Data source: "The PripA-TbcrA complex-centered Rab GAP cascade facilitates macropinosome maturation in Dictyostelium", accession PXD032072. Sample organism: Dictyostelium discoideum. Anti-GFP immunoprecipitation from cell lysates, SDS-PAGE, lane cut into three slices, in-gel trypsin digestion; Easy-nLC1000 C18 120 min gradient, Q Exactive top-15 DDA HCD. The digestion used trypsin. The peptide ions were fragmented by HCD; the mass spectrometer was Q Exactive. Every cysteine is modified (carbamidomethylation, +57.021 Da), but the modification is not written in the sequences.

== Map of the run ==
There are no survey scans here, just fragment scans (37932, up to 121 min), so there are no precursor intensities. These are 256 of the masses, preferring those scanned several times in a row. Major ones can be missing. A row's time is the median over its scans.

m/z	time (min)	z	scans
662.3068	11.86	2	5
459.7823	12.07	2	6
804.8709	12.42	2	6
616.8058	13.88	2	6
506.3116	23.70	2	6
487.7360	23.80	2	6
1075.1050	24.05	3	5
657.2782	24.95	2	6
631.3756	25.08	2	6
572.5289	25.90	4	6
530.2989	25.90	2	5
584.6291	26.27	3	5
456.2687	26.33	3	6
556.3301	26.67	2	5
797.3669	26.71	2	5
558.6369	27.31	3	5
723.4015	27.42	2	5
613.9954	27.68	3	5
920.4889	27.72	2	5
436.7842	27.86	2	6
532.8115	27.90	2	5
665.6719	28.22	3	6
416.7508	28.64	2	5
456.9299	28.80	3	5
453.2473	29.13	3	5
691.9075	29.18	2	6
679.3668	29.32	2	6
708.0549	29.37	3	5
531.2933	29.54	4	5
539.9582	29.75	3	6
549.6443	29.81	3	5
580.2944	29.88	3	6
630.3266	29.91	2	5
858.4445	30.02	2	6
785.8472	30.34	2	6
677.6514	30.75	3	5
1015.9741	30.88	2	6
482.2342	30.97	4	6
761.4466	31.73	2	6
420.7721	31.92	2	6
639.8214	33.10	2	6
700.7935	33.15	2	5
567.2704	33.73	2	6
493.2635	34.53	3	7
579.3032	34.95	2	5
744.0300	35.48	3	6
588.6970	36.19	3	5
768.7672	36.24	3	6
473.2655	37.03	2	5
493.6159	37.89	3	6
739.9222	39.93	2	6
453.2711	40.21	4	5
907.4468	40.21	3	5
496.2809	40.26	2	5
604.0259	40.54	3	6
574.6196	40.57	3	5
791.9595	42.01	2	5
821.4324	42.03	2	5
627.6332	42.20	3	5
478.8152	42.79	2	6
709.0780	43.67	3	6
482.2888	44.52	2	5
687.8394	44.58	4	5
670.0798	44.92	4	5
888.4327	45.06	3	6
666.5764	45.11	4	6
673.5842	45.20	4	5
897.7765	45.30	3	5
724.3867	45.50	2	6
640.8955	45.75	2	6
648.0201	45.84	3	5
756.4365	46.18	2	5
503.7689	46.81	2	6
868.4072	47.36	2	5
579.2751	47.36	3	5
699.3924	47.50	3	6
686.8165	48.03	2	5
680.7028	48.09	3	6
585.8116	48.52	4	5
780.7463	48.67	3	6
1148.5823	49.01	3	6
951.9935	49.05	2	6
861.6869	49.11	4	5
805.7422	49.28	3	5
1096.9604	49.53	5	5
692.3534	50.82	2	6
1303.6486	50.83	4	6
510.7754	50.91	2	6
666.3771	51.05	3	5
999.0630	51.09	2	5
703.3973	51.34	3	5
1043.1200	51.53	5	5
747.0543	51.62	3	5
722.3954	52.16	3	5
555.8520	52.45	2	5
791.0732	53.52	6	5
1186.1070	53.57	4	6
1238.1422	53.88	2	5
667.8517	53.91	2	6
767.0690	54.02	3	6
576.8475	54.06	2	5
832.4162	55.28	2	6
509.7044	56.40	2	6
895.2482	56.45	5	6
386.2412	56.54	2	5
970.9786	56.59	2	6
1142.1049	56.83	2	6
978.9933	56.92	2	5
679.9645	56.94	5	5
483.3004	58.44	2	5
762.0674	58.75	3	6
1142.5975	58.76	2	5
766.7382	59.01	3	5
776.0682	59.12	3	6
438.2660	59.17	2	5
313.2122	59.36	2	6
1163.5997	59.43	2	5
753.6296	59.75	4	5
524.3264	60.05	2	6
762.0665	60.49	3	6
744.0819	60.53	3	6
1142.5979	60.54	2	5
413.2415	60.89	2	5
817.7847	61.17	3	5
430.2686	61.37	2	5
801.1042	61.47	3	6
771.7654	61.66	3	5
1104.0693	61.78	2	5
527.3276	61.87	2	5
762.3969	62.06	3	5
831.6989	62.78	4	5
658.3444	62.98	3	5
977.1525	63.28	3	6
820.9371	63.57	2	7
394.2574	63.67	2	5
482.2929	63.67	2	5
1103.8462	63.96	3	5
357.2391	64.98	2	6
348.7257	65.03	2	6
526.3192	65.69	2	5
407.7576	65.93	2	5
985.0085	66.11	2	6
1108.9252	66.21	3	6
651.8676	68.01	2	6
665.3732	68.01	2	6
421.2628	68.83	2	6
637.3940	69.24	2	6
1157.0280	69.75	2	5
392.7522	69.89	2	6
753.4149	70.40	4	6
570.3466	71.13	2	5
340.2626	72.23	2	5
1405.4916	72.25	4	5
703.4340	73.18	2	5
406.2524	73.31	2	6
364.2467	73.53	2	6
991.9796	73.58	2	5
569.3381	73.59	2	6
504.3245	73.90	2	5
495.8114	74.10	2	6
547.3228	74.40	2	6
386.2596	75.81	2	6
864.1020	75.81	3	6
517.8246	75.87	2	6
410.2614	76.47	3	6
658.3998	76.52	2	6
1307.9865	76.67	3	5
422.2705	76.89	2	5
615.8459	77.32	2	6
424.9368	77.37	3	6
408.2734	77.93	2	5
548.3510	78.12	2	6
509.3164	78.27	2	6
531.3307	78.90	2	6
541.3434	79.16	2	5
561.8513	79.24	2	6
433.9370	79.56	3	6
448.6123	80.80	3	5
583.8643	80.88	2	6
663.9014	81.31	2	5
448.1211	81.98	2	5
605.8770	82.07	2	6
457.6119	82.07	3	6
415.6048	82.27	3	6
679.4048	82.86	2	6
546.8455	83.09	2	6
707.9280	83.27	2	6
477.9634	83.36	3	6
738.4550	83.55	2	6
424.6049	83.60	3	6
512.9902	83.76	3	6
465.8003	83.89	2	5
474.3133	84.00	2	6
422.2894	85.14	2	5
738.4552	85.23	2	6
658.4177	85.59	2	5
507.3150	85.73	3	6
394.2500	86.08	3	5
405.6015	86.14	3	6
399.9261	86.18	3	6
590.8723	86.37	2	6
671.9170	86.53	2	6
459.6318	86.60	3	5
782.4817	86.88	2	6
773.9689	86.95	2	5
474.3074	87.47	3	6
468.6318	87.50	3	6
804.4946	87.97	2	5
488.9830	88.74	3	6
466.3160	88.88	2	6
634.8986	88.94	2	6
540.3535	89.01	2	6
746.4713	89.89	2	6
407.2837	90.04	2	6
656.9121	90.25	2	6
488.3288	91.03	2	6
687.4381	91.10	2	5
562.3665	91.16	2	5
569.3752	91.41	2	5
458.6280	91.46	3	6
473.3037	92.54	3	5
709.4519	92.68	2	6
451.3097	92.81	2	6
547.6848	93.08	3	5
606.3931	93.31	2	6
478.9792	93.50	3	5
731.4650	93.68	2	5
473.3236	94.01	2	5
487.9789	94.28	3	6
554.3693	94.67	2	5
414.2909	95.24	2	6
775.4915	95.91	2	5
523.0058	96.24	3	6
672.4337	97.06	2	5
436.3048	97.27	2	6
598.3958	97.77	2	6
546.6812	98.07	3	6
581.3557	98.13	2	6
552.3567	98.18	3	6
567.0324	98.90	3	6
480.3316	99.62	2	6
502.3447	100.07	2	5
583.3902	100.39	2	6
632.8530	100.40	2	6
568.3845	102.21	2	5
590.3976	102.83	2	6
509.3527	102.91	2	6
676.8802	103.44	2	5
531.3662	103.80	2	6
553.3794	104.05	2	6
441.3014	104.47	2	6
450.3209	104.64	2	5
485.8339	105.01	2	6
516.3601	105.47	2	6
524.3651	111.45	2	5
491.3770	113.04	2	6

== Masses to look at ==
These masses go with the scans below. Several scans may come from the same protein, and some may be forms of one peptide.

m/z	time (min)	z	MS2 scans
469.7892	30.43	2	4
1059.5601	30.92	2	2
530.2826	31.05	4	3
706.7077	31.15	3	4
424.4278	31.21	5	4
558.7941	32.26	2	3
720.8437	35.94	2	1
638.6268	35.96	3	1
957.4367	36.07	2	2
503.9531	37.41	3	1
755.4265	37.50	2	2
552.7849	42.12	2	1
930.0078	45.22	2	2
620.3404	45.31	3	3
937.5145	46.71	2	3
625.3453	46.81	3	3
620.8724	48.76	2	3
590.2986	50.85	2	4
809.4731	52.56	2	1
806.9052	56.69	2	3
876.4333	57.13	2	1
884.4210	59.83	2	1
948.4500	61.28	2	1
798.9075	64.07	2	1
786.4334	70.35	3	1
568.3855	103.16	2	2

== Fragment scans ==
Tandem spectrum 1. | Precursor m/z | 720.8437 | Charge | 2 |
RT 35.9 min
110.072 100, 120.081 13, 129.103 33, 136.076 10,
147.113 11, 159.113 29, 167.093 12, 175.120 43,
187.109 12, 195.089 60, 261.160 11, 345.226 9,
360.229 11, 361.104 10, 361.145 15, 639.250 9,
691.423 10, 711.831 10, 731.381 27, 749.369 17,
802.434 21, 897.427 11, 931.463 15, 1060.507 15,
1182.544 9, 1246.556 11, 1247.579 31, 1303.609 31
Sequence: HGWEEAPSGMLAR
Reliability: 99%
Identified fragments: 110.07 imm. H, 167.09 a2, 175.12 y1, 195.09 b2, 639.25 b5, 711.83 prec-H2O²⁺, 731.38 y7, 802.43 y8, 931.46 y9, 1060.51 y10, 1303.61 y12

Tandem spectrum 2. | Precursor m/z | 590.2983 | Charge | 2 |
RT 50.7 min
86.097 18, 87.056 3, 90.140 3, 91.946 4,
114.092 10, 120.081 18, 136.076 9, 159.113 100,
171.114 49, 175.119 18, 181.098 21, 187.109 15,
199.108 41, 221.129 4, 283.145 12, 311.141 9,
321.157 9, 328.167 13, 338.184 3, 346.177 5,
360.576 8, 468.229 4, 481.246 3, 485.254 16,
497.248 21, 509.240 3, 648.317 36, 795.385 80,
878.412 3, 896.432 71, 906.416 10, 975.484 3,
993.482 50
Sequence: SVPTFYFYR
Reliability: 99%
Identified fragments: 120.08 imm. F, 136.08 imm. Y, 159.11 a2, 171.11 internal-PT-CO, 175.12 y1, 181.10 internal-PT-H2O, 187.11 b2, 199.11 internal-PT, 283.15 internal-FY-CO, 311.14 internal-FY, 321.16 y2-NH3, 328.17 internal-PTF-H2O, 338.18 y2, 346.18 internal-PTF, 468.23 y3-NH3, 485.25 y3, 497.25 y7²⁺, 509.24 internal-PTFY, 648.32 y4, 795.39 y5, 896.43 y6, 975.48 y7-H2O, 993.48 y7

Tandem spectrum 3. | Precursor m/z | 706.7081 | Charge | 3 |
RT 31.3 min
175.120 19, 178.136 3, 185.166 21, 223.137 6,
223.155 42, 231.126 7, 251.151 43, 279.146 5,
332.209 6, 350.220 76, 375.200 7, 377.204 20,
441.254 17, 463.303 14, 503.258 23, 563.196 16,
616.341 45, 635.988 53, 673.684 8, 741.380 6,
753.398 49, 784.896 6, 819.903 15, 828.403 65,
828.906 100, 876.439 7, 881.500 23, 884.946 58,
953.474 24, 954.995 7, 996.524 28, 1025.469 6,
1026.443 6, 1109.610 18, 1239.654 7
Sequence: VIHISSNEELDKHLQAER
Reliability: 99%
Identified fragments: 175.12 y1, 185.17 a2, 223.16 internal-IH-CO, 251.15 internal-IH, 332.21 b3-H2O, 350.22 b3, 375.20 y3, 377.20 y6²⁺, 441.25 y7²⁺, 463.30 b4, 503.26 y4, 616.34 y5, 635.99 y16³⁺, 673.68 y17³⁺, 741.38 y12²⁺, 753.40 y6, 784.90 y13²⁺, 828.40 y14²⁺, 828.91 y14²⁺ iso1, 876.44 y15-NH3²⁺, 881.50 y7, 884.95 y15²⁺, 953.47 y16²⁺, 996.52 y8, 1109.61 y9

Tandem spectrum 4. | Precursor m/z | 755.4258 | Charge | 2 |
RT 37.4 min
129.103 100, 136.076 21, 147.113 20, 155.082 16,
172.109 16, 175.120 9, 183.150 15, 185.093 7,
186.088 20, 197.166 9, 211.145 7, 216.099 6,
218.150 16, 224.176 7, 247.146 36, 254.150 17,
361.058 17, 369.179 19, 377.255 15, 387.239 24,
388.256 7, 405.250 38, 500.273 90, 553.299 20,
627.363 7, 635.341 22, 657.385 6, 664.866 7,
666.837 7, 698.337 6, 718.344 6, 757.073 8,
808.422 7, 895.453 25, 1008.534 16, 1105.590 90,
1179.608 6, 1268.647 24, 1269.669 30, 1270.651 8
Sequence: KLYPISYEQGLAK
Reliability: 99%
Identified fragments: 129.10 y1-H2O, 136.08 imm. Y, 147.11 y1, 183.15 internal-PI-CO, 186.09 internal-QG, 211.15 internal-PI, 218.15 y2, 224.18 b2-H2O, 377.26 a3, 387.24 b3-H2O, 388.26 y4, 405.25 b3, 553.30 y10²⁺, 718.34 internal-PISYEQ, 808.42 y7, 895.45 y8, 1008.53 y9, 1105.59 y10, 1179.61 b10, 1268.65 y11

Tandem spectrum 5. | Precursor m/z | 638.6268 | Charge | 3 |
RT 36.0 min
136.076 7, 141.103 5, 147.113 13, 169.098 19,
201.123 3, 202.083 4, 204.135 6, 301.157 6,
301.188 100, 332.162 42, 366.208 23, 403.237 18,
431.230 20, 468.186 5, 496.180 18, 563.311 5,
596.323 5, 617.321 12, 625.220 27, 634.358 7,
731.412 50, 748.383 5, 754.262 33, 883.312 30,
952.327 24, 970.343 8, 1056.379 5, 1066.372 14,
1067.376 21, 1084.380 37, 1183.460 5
Sequence: (ac)-SDNHEEESNVPAYVPGK
Reliability: 99%
Identified fragments: 136.08 imm. Y, 141.10 internal-PA-CO, 147.11 y1, 169.10 internal-PA, 202.08 internal-SN, 204.14 y2, 301.19 y3, 332.16 internal-PAY, 366.21 y7²⁺, 431.23 internal-VPAY, 468.19 a4, 496.18 b4, 625.22 b5, 634.36 y6, 731.41 y7, 754.26 b6, 883.31 b7, 952.33 b8-H2O, 970.34 b8, 1066.37 b9-H2O, 1084.38 b9, 1183.46 b10

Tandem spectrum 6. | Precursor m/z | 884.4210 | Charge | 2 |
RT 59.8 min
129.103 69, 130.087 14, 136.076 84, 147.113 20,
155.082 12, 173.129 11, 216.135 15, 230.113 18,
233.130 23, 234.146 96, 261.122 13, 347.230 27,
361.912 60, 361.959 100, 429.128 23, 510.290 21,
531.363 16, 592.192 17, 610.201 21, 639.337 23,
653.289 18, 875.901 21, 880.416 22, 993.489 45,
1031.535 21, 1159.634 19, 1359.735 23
Sequence: ESDDYKFLMEYISK
Reliability: 90%
Identified fragments: 129.10 y1-H2O, 130.09 y1-NH3, 136.08 imm. Y, 147.11 y1, 216.14 y2-H2O, 234.15 y2, 347.23 y3, 429.13 b4-H2O, 510.29 y4, 592.19 b5-H2O, 610.20 b5, 639.34 y5, 875.90 prec-NH3²⁺

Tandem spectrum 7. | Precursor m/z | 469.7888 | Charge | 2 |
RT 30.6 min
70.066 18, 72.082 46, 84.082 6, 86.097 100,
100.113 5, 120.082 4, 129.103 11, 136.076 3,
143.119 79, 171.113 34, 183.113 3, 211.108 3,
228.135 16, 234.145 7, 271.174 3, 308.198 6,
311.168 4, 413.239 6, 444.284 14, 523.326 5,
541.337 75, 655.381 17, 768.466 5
Sequence: AVINPPLSK
Reliability: 99%
Identified fragments: 70.07 imm. P, 72.08 imm. V, 84.08 imm. K-NH3, 86.10 imm. L/I, 129.10 y1-H2O, 143.12 a2, 171.11 b2, 228.14 internal-IN, 234.15 y2, 271.17 y5²⁺, 308.20 internal-PPL, 444.28 y4, 523.33 y5-H2O, 541.34 y5, 655.38 y6, 768.47 y7

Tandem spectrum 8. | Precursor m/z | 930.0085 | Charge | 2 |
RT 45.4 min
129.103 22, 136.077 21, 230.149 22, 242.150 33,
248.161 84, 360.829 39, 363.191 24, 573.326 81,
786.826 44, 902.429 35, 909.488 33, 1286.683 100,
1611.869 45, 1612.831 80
Sequence: IQIEGRPDTIYPLDTK
Reliability: 90%
Identified fragments: 129.10 y1-H2O, 136.08 imm. Y, 230.15 y2-H2O, 242.15 b2, 248.16 y2, 363.19 y3, 573.33 y5, 909.49 b8, 1286.68 b11, 1611.87 b14

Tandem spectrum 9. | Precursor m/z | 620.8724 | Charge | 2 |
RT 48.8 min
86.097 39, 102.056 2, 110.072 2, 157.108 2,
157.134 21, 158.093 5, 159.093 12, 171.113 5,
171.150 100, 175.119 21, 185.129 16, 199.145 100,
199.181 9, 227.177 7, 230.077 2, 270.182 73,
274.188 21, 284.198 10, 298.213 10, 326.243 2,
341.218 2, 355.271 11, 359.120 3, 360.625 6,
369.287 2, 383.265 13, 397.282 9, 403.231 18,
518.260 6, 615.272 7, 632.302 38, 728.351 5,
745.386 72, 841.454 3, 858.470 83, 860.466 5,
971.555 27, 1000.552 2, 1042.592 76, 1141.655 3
Sequence: VALVLQAQKDR
Reliability: 55%
Other possibilities: something else (prob. 45%)
Identified fragments: 86.10 imm. L/I, 157.11 y1-H2O, 158.09 y1-NH3, 171.11 b2, 175.12 y1, 284.20 b3, 326.24 internal-LVL, 341.22 internal-VLQ, 355.27 a4, 383.27 b4, 397.28 internal-ALVL, 745.39 y6, 841.45 y7-NH3, 858.47 y7, 1141.66 y10

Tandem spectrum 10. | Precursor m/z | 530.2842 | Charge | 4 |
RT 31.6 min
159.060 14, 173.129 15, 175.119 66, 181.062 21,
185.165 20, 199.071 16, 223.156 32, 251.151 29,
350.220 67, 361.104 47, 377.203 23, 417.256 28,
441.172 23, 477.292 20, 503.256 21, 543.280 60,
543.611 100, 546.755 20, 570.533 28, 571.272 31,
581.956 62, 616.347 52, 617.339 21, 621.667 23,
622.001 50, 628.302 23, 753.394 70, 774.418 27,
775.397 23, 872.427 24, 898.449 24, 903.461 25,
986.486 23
The same neutral mass as scan 3, in a different charge state and at about the same time. The peaks in common include scan 3's b3, y1, y4, y5, y6 and y6²⁺.
Sequence: VIHISSNEELDKHLQAER
Reliability: 90%
Identified fragments: 175.12 y1, 185.17 a2, 350.22 b3, 377.20 y6²⁺, 503.26 y4, 616.35 y5, 753.39 y6

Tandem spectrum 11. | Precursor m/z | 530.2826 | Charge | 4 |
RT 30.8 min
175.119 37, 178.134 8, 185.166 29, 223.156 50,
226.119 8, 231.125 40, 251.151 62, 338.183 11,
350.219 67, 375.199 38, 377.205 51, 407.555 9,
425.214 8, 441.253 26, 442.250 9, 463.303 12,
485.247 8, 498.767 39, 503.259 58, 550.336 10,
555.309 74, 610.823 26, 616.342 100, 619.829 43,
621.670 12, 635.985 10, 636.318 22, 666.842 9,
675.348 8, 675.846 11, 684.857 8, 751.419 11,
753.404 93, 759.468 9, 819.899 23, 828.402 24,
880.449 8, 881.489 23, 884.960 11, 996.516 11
The same neutral mass as scan 3, in a different charge state. Shared peaks include that scan's y5, y6, y6²⁺, y7, y7²⁺, y8, y14²⁺ and y16³⁺.
Sequence: VIHISSNEELDKHLQAER
Reliability: 99%
Identified fragments: 175.12 y1, 185.17 a2, 223.16 internal-IH-CO, 251.15 internal-IH, 338.18 internal-HIS, 350.22 b3, 375.20 y3, 377.21 y6²⁺, 425.21 internal-HISS, 441.25 y7²⁺, 463.30 b4, 485.25 y4-H2O, 498.77 y8²⁺, 503.26 y4, 550.34 b5, 555.31 y9²⁺, 610.82 y10-H2O²⁺, 616.34 y5, 619.83 y10²⁺, 635.99 y16³⁺, 675.35 y11-H2O²⁺, 675.85 y11-NH3²⁺, 751.42 b7, 753.40 y6, 819.90 y14-NH3²⁺, 828.40 y14²⁺, 880.45 b8, 881.49 y7, 996.52 y8

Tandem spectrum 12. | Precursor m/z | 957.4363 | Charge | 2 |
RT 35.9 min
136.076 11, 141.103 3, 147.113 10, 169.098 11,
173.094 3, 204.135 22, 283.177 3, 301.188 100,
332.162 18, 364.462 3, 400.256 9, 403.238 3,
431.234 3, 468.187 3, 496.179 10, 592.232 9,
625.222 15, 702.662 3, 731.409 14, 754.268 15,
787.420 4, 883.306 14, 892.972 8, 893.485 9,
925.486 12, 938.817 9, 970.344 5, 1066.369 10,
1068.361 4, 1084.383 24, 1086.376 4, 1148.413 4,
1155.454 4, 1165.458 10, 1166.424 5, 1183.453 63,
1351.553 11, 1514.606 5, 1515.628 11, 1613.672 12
Same neutral mass as scan 5, at another charge and at about the same time. Recurring here: that scan's b7, b8, b9, b10, y1, y2, y3 and y7.
Sequence: (ac)-SDNHEEESNVPAYVPGK
Reliability: 99%
Identified fragments: 136.08 imm. Y, 141.10 internal-PA-CO, 147.11 y1, 169.10 internal-PA, 204.14 y2, 283.18 y3-H2O, 301.19 y3, 332.16 internal-PAY, 400.26 y4, 468.19 a4, 496.18 b4, 592.23 b10²⁺, 625.22 b5, 731.41 y7, 754.27 b6, 883.31 b7, 970.34 b8, 1066.37 b9-H2O, 1084.38 b9, 1155.45 a10, 1165.46 b10-H2O, 1166.42 b10-NH3, 1183.45 b10, 1351.55 b12, 1514.61 b13, 1613.67 b14

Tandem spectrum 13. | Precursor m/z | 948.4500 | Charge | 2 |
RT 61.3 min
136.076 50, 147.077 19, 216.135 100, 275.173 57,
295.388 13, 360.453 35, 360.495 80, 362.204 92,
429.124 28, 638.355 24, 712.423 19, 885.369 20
Compared with scan 6, this peptide measures about 128.06 Da heavier. Shifted by that mass: that scan's y1 to 275.17 (y2 here), y2 to 362.20 (y3 here), y4 to 638.36 (y5 here).
Sequence: ESDDYKFLMEYISKQ
Reliability: 90%
Identified fragments: 136.08 imm. Y, 147.08 y1, 216.14 internal-SK, 275.17 y2, 362.20 y3, 429.12 b4-H2O, 638.36 y5, 885.37 b7

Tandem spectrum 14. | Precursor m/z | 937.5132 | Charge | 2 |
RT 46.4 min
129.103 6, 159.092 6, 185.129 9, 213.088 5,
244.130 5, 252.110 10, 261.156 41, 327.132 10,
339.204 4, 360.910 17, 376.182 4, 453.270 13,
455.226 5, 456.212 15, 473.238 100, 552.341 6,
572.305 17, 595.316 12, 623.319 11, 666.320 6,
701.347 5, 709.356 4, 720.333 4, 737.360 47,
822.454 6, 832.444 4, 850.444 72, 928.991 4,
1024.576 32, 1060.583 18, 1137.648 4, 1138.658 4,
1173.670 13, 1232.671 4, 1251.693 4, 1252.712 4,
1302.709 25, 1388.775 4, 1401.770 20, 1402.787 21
Sequence: ALATEHNIPLIEVPDNK
Reliability: 99%
Identified fragments: 129.10 y1-H2O, 185.13 b2, 213.09 internal-PD, 244.13 y2-NH3, 252.11 internal-HN, 261.16 y2, 327.13 internal-PDN, 339.20 b4-H2O, 376.18 y3, 453.27 internal-PLIE, 455.23 y4-H2O, 456.21 y4-NH3, 473.24 y4, 552.34 internal-PLIEV, 572.31 y5, 623.32 b6, 701.35 y6, 720.33 b7-NH3, 737.36 b7, 822.45 a8, 832.44 b8-H2O, 850.44 b8, 928.99 prec-NH3²⁺, 1024.58 y9, 1060.58 b10, 1137.65 y10, 1138.66 y10 iso1, 1173.67 b11, 1251.69 y11, 1302.71 b12, 1388.78 y12, 1401.77 b13

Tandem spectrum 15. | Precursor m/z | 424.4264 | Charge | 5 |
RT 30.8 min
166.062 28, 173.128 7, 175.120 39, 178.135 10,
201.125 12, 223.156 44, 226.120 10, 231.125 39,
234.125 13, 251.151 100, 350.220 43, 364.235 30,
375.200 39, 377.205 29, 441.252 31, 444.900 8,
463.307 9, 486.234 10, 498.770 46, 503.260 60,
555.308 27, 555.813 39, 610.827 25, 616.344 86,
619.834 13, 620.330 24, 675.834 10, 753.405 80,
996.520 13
Same neutral mass as scan 11, in a different charge state and at about the same time. Recurring here: that scan's y5, y6, y6²⁺, y7²⁺, y8, y8²⁺, y9²⁺ and y10²⁺.
Sequence: VIHISSNEELDKHLQAER
Reliability: 99%
Identified fragments: 173.13 internal-IS-CO, 175.12 y1, 201.13 internal-IS, 223.16 internal-IH-CO, 251.15 internal-IH, 350.22 b3, 364.24 internal-IHI, 375.20 y3, 377.21 y6²⁺, 441.25 y7²⁺, 463.31 b4, 486.23 y4-NH3, 498.77 y8²⁺, 503.26 y4, 555.31 y9²⁺, 610.83 y10-H2O²⁺, 616.34 y5, 619.83 y10²⁺, 675.83 y11-NH3²⁺, 753.41 y6, 996.52 y8

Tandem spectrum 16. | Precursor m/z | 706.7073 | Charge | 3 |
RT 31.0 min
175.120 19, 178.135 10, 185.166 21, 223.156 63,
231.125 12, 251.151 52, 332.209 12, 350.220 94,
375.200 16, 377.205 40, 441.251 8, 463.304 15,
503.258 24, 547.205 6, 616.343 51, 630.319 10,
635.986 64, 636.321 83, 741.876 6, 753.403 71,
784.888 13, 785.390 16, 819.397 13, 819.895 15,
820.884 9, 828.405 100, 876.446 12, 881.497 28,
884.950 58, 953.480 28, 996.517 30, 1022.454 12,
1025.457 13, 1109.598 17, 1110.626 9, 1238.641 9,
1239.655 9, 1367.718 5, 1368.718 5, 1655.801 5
The same neutral mass as scan 11, at another charge and at about the same time. The peaks in common include scan 11's y5, y6, y6²⁺, y7, y7²⁺, y8, y14²⁺ and y16³⁺.
Sequence: VIHISSNEELDKHLQAER
Reliability: 99%
Identified fragments: 175.12 y1, 185.17 a2, 223.16 internal-IH-CO, 251.15 internal-IH, 332.21 b3-H2O, 350.22 b3, 375.20 y3, 377.21 y6²⁺, 441.25 y7²⁺, 463.30 b4, 503.26 y4, 616.34 y5, 635.99 y16³⁺, 636.32 y16³⁺ iso1, 753.40 y6, 784.89 y13²⁺, 785.39 y13²⁺ iso1, 819.40 y14-H2O²⁺, 819.90 y14-NH3²⁺, 828.41 y14²⁺, 881.50 y7, 884.95 y15²⁺, 953.48 y16²⁺, 996.52 y8, 1109.60 y9, 1238.64 y10, 1239.66 y10 iso1, 1655.80 y14

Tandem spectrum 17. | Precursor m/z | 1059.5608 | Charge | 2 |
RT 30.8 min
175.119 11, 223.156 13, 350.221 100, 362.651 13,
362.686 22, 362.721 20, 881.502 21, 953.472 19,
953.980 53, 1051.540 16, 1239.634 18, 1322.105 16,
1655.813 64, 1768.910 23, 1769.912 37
The same neutral mass as scan 3, in a different charge state. Recurring here: scan 3's b3, y1, y7 and y16²⁺.
Sequence: VIHISSNEELDKHLQAER
Reliability: 90%
Identified fragments: 175.12 y1, 350.22 b3, 881.50 y7, 953.47 y16²⁺, 1655.81 y14, 1768.91 y15, 1769.91 y15 iso1

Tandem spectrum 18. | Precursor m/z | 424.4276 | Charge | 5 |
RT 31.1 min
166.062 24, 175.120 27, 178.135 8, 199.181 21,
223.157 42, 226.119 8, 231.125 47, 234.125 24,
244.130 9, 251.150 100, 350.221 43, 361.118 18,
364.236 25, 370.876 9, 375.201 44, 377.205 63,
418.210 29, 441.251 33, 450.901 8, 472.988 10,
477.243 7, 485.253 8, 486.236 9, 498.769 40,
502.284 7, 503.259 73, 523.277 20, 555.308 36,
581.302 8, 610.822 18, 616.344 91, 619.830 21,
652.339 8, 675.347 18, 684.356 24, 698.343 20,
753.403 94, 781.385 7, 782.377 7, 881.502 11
Same neutral mass as scan 11, in a different charge state and at about the same time. Shared peaks include that scan's y5, y6, y6²⁺, y7, y7²⁺, y8²⁺, y9²⁺ and y10²⁺.
Sequence: VIHISSNEELDKHLQAER
Reliability: 99%
Identified fragments: 175.12 y1, 223.16 internal-IH-CO, 244.13 internal-DK, 251.15 internal-IH, 350.22 b3, 364.24 internal-IHI, 375.20 y3, 377.21 y6²⁺, 441.25 y7²⁺, 485.25 y4-H2O, 486.24 y4-NH3, 498.77 y8²⁺, 503.26 y4, 555.31 y9²⁺, 610.82 y10-H2O²⁺, 616.34 y5, 619.83 y10²⁺, 675.35 y11-H2O²⁺, 684.36 y11²⁺, 753.40 y6, 881.50 y7

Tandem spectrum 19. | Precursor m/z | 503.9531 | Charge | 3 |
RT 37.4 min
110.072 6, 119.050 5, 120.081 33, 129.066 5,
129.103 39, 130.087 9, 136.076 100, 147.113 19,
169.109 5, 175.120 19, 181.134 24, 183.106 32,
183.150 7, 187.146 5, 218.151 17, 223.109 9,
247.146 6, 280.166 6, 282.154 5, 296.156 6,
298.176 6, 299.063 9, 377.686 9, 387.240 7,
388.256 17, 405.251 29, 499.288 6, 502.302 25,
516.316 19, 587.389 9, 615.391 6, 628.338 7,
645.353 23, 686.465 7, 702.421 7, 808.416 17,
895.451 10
Same neutral mass as scan 4, in a different charge state and at about the same time. Shared peaks include scan 4's b3, y1, y2, y4, y7 and y8.
Sequence: KLYPISYEQGLAK
Reliability: 99%
Identified fragments: 129.10 y1-H2O, 130.09 y1-NH3, 136.08 imm. Y, 147.11 y1, 218.15 y2, 280.17 internal-PIS-H2O, 298.18 internal-PIS, 387.24 b3-H2O, 388.26 y4, 405.25 b3, 499.29 y5-NH3, 502.30 b4, 516.32 y5, 587.39 a5, 615.39 b5, 628.34 y6-NH3, 645.35 y6, 702.42 b6, 808.42 y7, 895.45 y8

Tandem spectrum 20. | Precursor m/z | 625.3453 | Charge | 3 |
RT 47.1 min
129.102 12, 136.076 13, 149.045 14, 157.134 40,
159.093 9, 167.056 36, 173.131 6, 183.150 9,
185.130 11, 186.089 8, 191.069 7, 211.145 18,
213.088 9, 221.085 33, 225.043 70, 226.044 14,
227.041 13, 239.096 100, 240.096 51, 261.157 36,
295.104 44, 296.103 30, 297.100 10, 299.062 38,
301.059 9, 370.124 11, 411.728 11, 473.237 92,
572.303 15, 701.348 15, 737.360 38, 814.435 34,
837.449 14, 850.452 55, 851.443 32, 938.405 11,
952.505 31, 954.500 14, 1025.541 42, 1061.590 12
The same neutral mass as scan 14, in a different charge state. Shared peaks include that scan's b2, b7, b8, y2, y4, y5 and y6.
Sequence: ALATEHNIPLIEVPDNK
Reliability: 99%
Identified fragments: 129.10 y1-H2O, 157.13 a2, 185.13 b2, 261.16 y2, 473.24 y4, 572.30 y5, 701.35 y6, 737.36 b7, 814.44 y7, 850.45 b8

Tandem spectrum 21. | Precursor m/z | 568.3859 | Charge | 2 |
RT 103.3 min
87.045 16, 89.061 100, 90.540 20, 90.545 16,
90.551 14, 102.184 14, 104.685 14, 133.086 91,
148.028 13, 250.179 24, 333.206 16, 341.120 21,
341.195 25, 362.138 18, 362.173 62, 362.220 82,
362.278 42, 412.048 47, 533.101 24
Sequence: unassigned

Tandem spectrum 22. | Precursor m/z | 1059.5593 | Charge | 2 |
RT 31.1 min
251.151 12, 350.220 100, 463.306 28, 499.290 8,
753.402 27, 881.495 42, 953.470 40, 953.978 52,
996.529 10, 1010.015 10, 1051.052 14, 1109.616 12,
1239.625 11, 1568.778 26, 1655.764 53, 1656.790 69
Same neutral mass as scan 3, at another charge and at about the same time. Shared peaks include that scan's b3, b4, y6, y7, y8, y9 and y16²⁺.
Sequence: VIHISSNEELDKHLQAER
Reliability: 99%
Identified fragments: 251.15 internal-IH, 350.22 b3, 463.31 b4, 753.40 y6, 881.50 y7, 953.47 y16²⁺, 953.98 y16²⁺ iso1, 996.53 y8, 1010.02 y17²⁺, 1051.05 prec-NH3²⁺, 1109.62 y9, 1568.78 y13

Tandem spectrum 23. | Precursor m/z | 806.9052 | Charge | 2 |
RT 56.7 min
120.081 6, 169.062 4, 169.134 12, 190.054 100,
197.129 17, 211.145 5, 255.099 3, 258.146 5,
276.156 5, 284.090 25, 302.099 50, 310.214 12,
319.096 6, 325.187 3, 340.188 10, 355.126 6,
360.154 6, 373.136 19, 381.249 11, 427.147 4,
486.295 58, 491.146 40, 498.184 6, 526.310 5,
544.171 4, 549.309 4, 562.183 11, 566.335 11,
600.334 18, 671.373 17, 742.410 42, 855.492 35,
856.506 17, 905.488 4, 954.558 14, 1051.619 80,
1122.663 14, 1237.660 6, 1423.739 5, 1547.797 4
Sequence: (ac)-M(ox)EGDAPVIAANPLEK
Reliability: 99%
Identified fragments: 169.13 internal-PV-CO, 190.05 b1, 197.13 internal-PV, 211.15 internal-PL, 255.10 b2-CH4SO, 258.15 y2-H2O, 276.16 y2, 284.09 internal-EGD-H2O, 302.10 internal-EGD, 310.21 internal-PVI, 319.10 b2, 325.19 internal-NPL, 340.19 internal-PLE, 373.14 internal-EGDA, 381.25 internal-APVI, 427.15 b4-CH4SO, 486.30 y4, 491.15 b4, 498.18 b5-CH4SO, 526.31 y10²⁺, 544.17 b5-H2O, 562.18 b5, 600.33 y5, 671.37 y6, 742.41 y7, 855.49 y8, 954.56 y9, 1051.62 y10, 1122.66 y11, 1237.66 y12, 1423.74 y14

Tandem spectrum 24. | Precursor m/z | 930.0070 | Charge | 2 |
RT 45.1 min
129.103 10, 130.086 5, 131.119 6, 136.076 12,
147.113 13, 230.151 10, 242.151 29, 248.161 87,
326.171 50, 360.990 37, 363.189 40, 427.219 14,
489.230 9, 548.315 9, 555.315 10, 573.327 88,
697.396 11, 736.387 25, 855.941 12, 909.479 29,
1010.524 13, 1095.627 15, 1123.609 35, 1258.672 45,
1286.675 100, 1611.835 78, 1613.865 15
Same precursor as scan 8 and at about the same time. Recurring here: scan 8's b2, b8, b11, b14, y2, y3 and y5.
Sequence: IQIEGRPDTIYPLDTK
Reliability: 99%
Identified fragments: 129.10 y1-H2O, 130.09 y1-NH3, 136.08 imm. Y, 147.11 y1, 230.15 y2-H2O, 242.15 b2, 248.16 y2, 326.17 internal-PLD, 363.19 y3, 427.22 internal-PDTI, 555.32 y5-H2O, 573.33 y5, 697.40 b6, 736.39 y6, 909.48 b8, 1010.52 b9, 1123.61 b10, 1258.67 a11, 1286.68 b11, 1611.84 b14

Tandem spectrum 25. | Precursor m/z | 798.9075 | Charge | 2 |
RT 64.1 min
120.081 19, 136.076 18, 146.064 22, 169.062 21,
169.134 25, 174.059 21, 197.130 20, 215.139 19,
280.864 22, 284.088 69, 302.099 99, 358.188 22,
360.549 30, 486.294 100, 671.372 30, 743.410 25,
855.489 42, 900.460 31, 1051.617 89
Relative to scan 23, the neutral mass is about 16.00 Da lighter. The peaks in common include that scan's y4, y6, y8 and y10. Shifted by that mass: scan 23's b1 to 174.06.
Sequence: (ac)-MEGDAPVIAANPLEK
Reliability: 90%
Identified fragments: 146.06 a1, 169.13 internal-PV-CO, 174.06 b1, 197.13 internal-PV, 284.09 internal-EGD-H2O, 302.10 internal-EGD, 486.29 y4, 671.37 y6, 855.49 y8, 1051.62 y10

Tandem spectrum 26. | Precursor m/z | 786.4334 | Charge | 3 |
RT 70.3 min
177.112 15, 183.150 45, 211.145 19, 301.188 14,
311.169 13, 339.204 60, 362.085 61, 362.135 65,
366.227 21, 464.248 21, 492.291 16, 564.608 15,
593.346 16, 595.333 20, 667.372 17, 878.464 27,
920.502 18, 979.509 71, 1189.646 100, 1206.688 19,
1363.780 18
Sequence: LTNPLQYPIQPITSDVLYGPK
Reliability: 90%
Identified fragments: 183.15 internal-PL-CO, 211.15 internal-PL, 301.19 y3, 311.17 b3-H2O, 339.20 internal-PLQ, 464.25 y4, 595.33 y11²⁺, 667.37 b6, 878.46 y8, 979.51 y9, 1189.65 y11

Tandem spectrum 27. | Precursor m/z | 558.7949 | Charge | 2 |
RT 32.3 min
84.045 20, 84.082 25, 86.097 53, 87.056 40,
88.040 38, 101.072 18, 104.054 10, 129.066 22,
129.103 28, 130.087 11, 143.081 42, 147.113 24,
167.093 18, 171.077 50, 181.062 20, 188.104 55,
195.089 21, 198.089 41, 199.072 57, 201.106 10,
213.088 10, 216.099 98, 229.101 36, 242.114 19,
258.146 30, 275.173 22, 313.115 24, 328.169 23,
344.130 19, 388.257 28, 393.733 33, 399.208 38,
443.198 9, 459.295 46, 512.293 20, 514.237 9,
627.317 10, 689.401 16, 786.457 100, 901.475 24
Sequence: NTDPMVALQK
Reliability: 99%
Identified fragments: 84.05 imm. Q-NH3, 84.08 imm. K-NH3, 86.10 imm. L/I, 87.06 a1, 88.04 imm. D, 101.07 imm. Q, 104.05 imm. M, 129.10 y1-H2O, 130.09 y1-NH3, 147.11 y1, 188.10 a2, 198.09 b2-H2O, 199.07 b2-NH3, 201.11 internal-PM-CO, 213.09 internal-DP, 216.10 b2, 229.10 internal-PM, 258.15 y2-NH3, 275.17 y2, 313.12 b3-H2O, 328.17 internal-PMV, 344.13 internal-DPM, 388.26 y3, 393.73 y7²⁺, 399.21 internal-PMVA, 443.20 internal-DPMV, 459.30 y4, 512.29 internal-PMVAL, 689.40 y6, 786.46 y7

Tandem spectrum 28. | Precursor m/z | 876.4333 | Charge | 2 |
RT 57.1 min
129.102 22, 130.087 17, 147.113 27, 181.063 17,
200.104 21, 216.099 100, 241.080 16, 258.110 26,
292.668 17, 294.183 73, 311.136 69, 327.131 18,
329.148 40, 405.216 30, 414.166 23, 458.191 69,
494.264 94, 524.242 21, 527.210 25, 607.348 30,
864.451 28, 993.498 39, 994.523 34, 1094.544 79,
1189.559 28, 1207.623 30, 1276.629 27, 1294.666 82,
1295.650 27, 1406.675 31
Sequence: (ac)-ASQESLTEEQIAEFK
Reliability: 90%
Identified fragments: 129.10 y1-H2O, 130.09 y1-NH3, 147.11 y1, 216.10 internal-SQ, 258.11 internal-QE, 294.18 y2, 311.14 b3-H2O, 329.15 b3, 405.22 y3-H2O, 458.19 b4, 494.26 y4, 527.21 b5-H2O, 607.35 y5, 864.45 y7, 993.50 y8, 1094.54 y9, 1207.62 y10, 1294.67 y11, 1406.68 y12-NH3

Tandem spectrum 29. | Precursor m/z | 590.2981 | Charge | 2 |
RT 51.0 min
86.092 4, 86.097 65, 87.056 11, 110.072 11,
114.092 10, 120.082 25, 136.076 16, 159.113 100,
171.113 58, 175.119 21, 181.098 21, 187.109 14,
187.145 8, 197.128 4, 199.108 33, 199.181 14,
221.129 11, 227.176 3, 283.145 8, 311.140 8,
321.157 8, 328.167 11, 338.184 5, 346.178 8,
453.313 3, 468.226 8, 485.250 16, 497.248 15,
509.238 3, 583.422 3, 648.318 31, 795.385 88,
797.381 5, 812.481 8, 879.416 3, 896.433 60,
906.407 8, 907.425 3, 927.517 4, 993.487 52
The same precursor as scan 2 and at about the same time. The peaks in common include that scan's y1, y2, y3, y4, y5, y6, y7 and y7²⁺.
Sequence: SVPTFYFYR
Reliability: 99%
Identified fragments: 120.08 imm. F, 136.08 imm. Y, 159.11 a2, 171.11 internal-PT-CO, 175.12 y1, 181.10 internal-PT-H2O, 187.11 b2, 197.13 internal-VP, 199.11 internal-PT, 283.15 internal-FY-CO, 311.14 internal-FY, 321.16 y2-NH3, 328.17 internal-PTF-H2O, 338.18 y2, 346.18 internal-PTF, 468.23 y3-NH3, 485.25 y3, 497.25 y7²⁺, 509.24 internal-PTFY, 648.32 y4, 795.39 y5, 896.43 y6, 993.49 y7

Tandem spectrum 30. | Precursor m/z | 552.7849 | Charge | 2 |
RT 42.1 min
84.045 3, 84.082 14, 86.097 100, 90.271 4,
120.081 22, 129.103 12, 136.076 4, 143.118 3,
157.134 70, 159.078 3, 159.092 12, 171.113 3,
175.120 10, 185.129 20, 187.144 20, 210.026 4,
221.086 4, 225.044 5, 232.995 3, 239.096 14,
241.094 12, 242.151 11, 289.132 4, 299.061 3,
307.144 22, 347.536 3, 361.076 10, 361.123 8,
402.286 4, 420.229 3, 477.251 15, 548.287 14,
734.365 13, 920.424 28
Sequence: ALGEWAGLCK
Reliability: 99%
Identified fragments: 84.05 imm. E-H2O, 84.08 imm. K-NH3, 86.10 imm. L/I, 129.10 y1-H2O, 143.12 internal-LG-CO, 157.13 a2, 159.09 imm. W, 171.11 internal-LG, 185.13 b2, 242.15 b3, 289.13 y2-H2O, 307.14 y2, 420.23 y3, 477.25 y4, 548.29 y5, 734.37 y6, 920.42 y8

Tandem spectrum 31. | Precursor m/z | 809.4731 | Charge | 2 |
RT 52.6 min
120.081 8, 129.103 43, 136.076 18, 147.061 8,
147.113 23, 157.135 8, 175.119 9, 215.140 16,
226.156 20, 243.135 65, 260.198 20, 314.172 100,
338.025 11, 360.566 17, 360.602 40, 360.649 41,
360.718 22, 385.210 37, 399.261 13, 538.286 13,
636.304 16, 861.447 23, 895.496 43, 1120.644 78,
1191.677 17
Sequence: IEALAPKPFLYDLK
Reliability: 99%
Identified fragments: 120.08 imm. F, 129.10 y1-H2O, 136.08 imm. Y, 147.11 y1, 215.14 a2, 226.16 internal-PK, 243.14 b2, 260.20 y2, 314.17 b3, 385.21 internal-EALA, 538.29 y4, 636.30 internal-PFLYD, 895.50 y7, 1120.64 y9, 1191.68 y10

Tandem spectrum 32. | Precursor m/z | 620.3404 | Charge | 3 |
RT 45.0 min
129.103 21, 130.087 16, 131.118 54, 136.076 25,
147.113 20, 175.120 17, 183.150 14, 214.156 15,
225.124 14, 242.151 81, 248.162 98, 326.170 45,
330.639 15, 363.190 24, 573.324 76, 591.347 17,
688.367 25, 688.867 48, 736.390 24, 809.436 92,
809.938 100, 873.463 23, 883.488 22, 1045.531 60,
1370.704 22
The same neutral mass as scan 24, at another charge and at about the same time. The peaks in common include scan 24's b2, y1, y2, y3, y5 and y6.
Sequence: IQIEGRPDTIYPLDTK
Reliability: 99%
Identified fragments: 129.10 y1-H2O, 130.09 y1-NH3, 136.08 imm. Y, 147.11 y1, 214.16 a2, 225.12 b2-NH3, 242.15 b2, 248.16 y2, 326.17 internal-PLD, 363.19 y3, 573.32 y5, 688.37 y12²⁺, 736.39 y6, 809.44 y14²⁺, 809.94 y14²⁺ iso1, 873.46 y15²⁺

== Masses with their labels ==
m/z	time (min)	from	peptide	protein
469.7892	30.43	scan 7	AVINPPLSK	rac1A
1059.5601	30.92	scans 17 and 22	VIHISSNEELDKHLQAER	trxB
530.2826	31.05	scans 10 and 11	VIHISSNEELDKHLQAER	trxB
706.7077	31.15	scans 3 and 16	VIHISSNEELDKHLQAER	trxB
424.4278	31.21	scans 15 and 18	VIHISSNEELDKHLQAER	trxB
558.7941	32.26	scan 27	NTDPMVALQK	rps12
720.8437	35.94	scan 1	HGWEEAPSGMLAR	rdiA
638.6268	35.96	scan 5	(ac)-SDNHEEESNVPAYVPGK	rdiA
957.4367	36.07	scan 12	(ac)-SDNHEEESNVPAYVPGK	rdiA
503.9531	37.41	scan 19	KLYPISYEQGLAK	rac1A
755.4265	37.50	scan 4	KLYPISYEQGLAK	rac1A
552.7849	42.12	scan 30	ALGEWAGLCK	rps12
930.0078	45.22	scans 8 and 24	IQIEGRPDTIYPLDTK	rdiA
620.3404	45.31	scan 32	IQIEGRPDTIYPLDTK	rdiA
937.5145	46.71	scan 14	ALATEHNIPLIEVPDNK	rps12
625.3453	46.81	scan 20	ALATEHNIPLIEVPDNK	rps12
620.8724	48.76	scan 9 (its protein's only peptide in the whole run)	VALVLQAQKDR (uncertain)	vilA, if the peptide is right (rests on one peptide)
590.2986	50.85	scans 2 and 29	SVPTFYFYR	trxB
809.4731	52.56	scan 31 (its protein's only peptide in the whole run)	IEALAPKPFLYDLK	snrpf (rests on one peptide)
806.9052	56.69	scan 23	(ac)-M(ox)EGDAPVIAANPLEK	rps12
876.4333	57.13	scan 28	(ac)-ASQESLTEEQIAEFK	calA
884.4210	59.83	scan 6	ESDDYKFLMEYISK	rps12
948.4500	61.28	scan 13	ESDDYKFLMEYISKQ	rps12
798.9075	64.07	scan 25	(ac)-MEGDAPVIAANPLEK	rps12
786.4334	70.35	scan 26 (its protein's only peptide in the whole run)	LTNPLQYPIQPITSDVLYGPK	Large ribosomal subunit protein mL49 (Q86H83) (rests on one peptide)
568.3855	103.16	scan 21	unknown	-

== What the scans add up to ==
- Scans 1, 5, 8, 12, 24 and 32: 3 peptides of Putative rho GDP-dissociation inhibitor 1 (rdiA, Q95UQ1). These scans cover residues 2-18, 64-79 and 151-163 of its 197 residues.
- Scans 2, 3, 10, 11, 15, 16, 17, 18, 22 and 29: 2 peptides of Thioredoxin-2 (trxB, P29446). These scans cover residues 4-21 and 72-80 of its 88 residues.
- Scans 4, 7 and 19: 2 peptides of Rho-related protein rac1A (rac1A, P34144). These scans cover residues 133-145 and 175-183 of its 194 residues.
- Scans 6, 13, 14, 20, 23, 25, 27 and 30: 6 peptides of Small ribosomal subunit protein eS12 (rps12, Q54PX9). These scans cover residues 1-25, 72-98 and 122-136 of its 136 residues.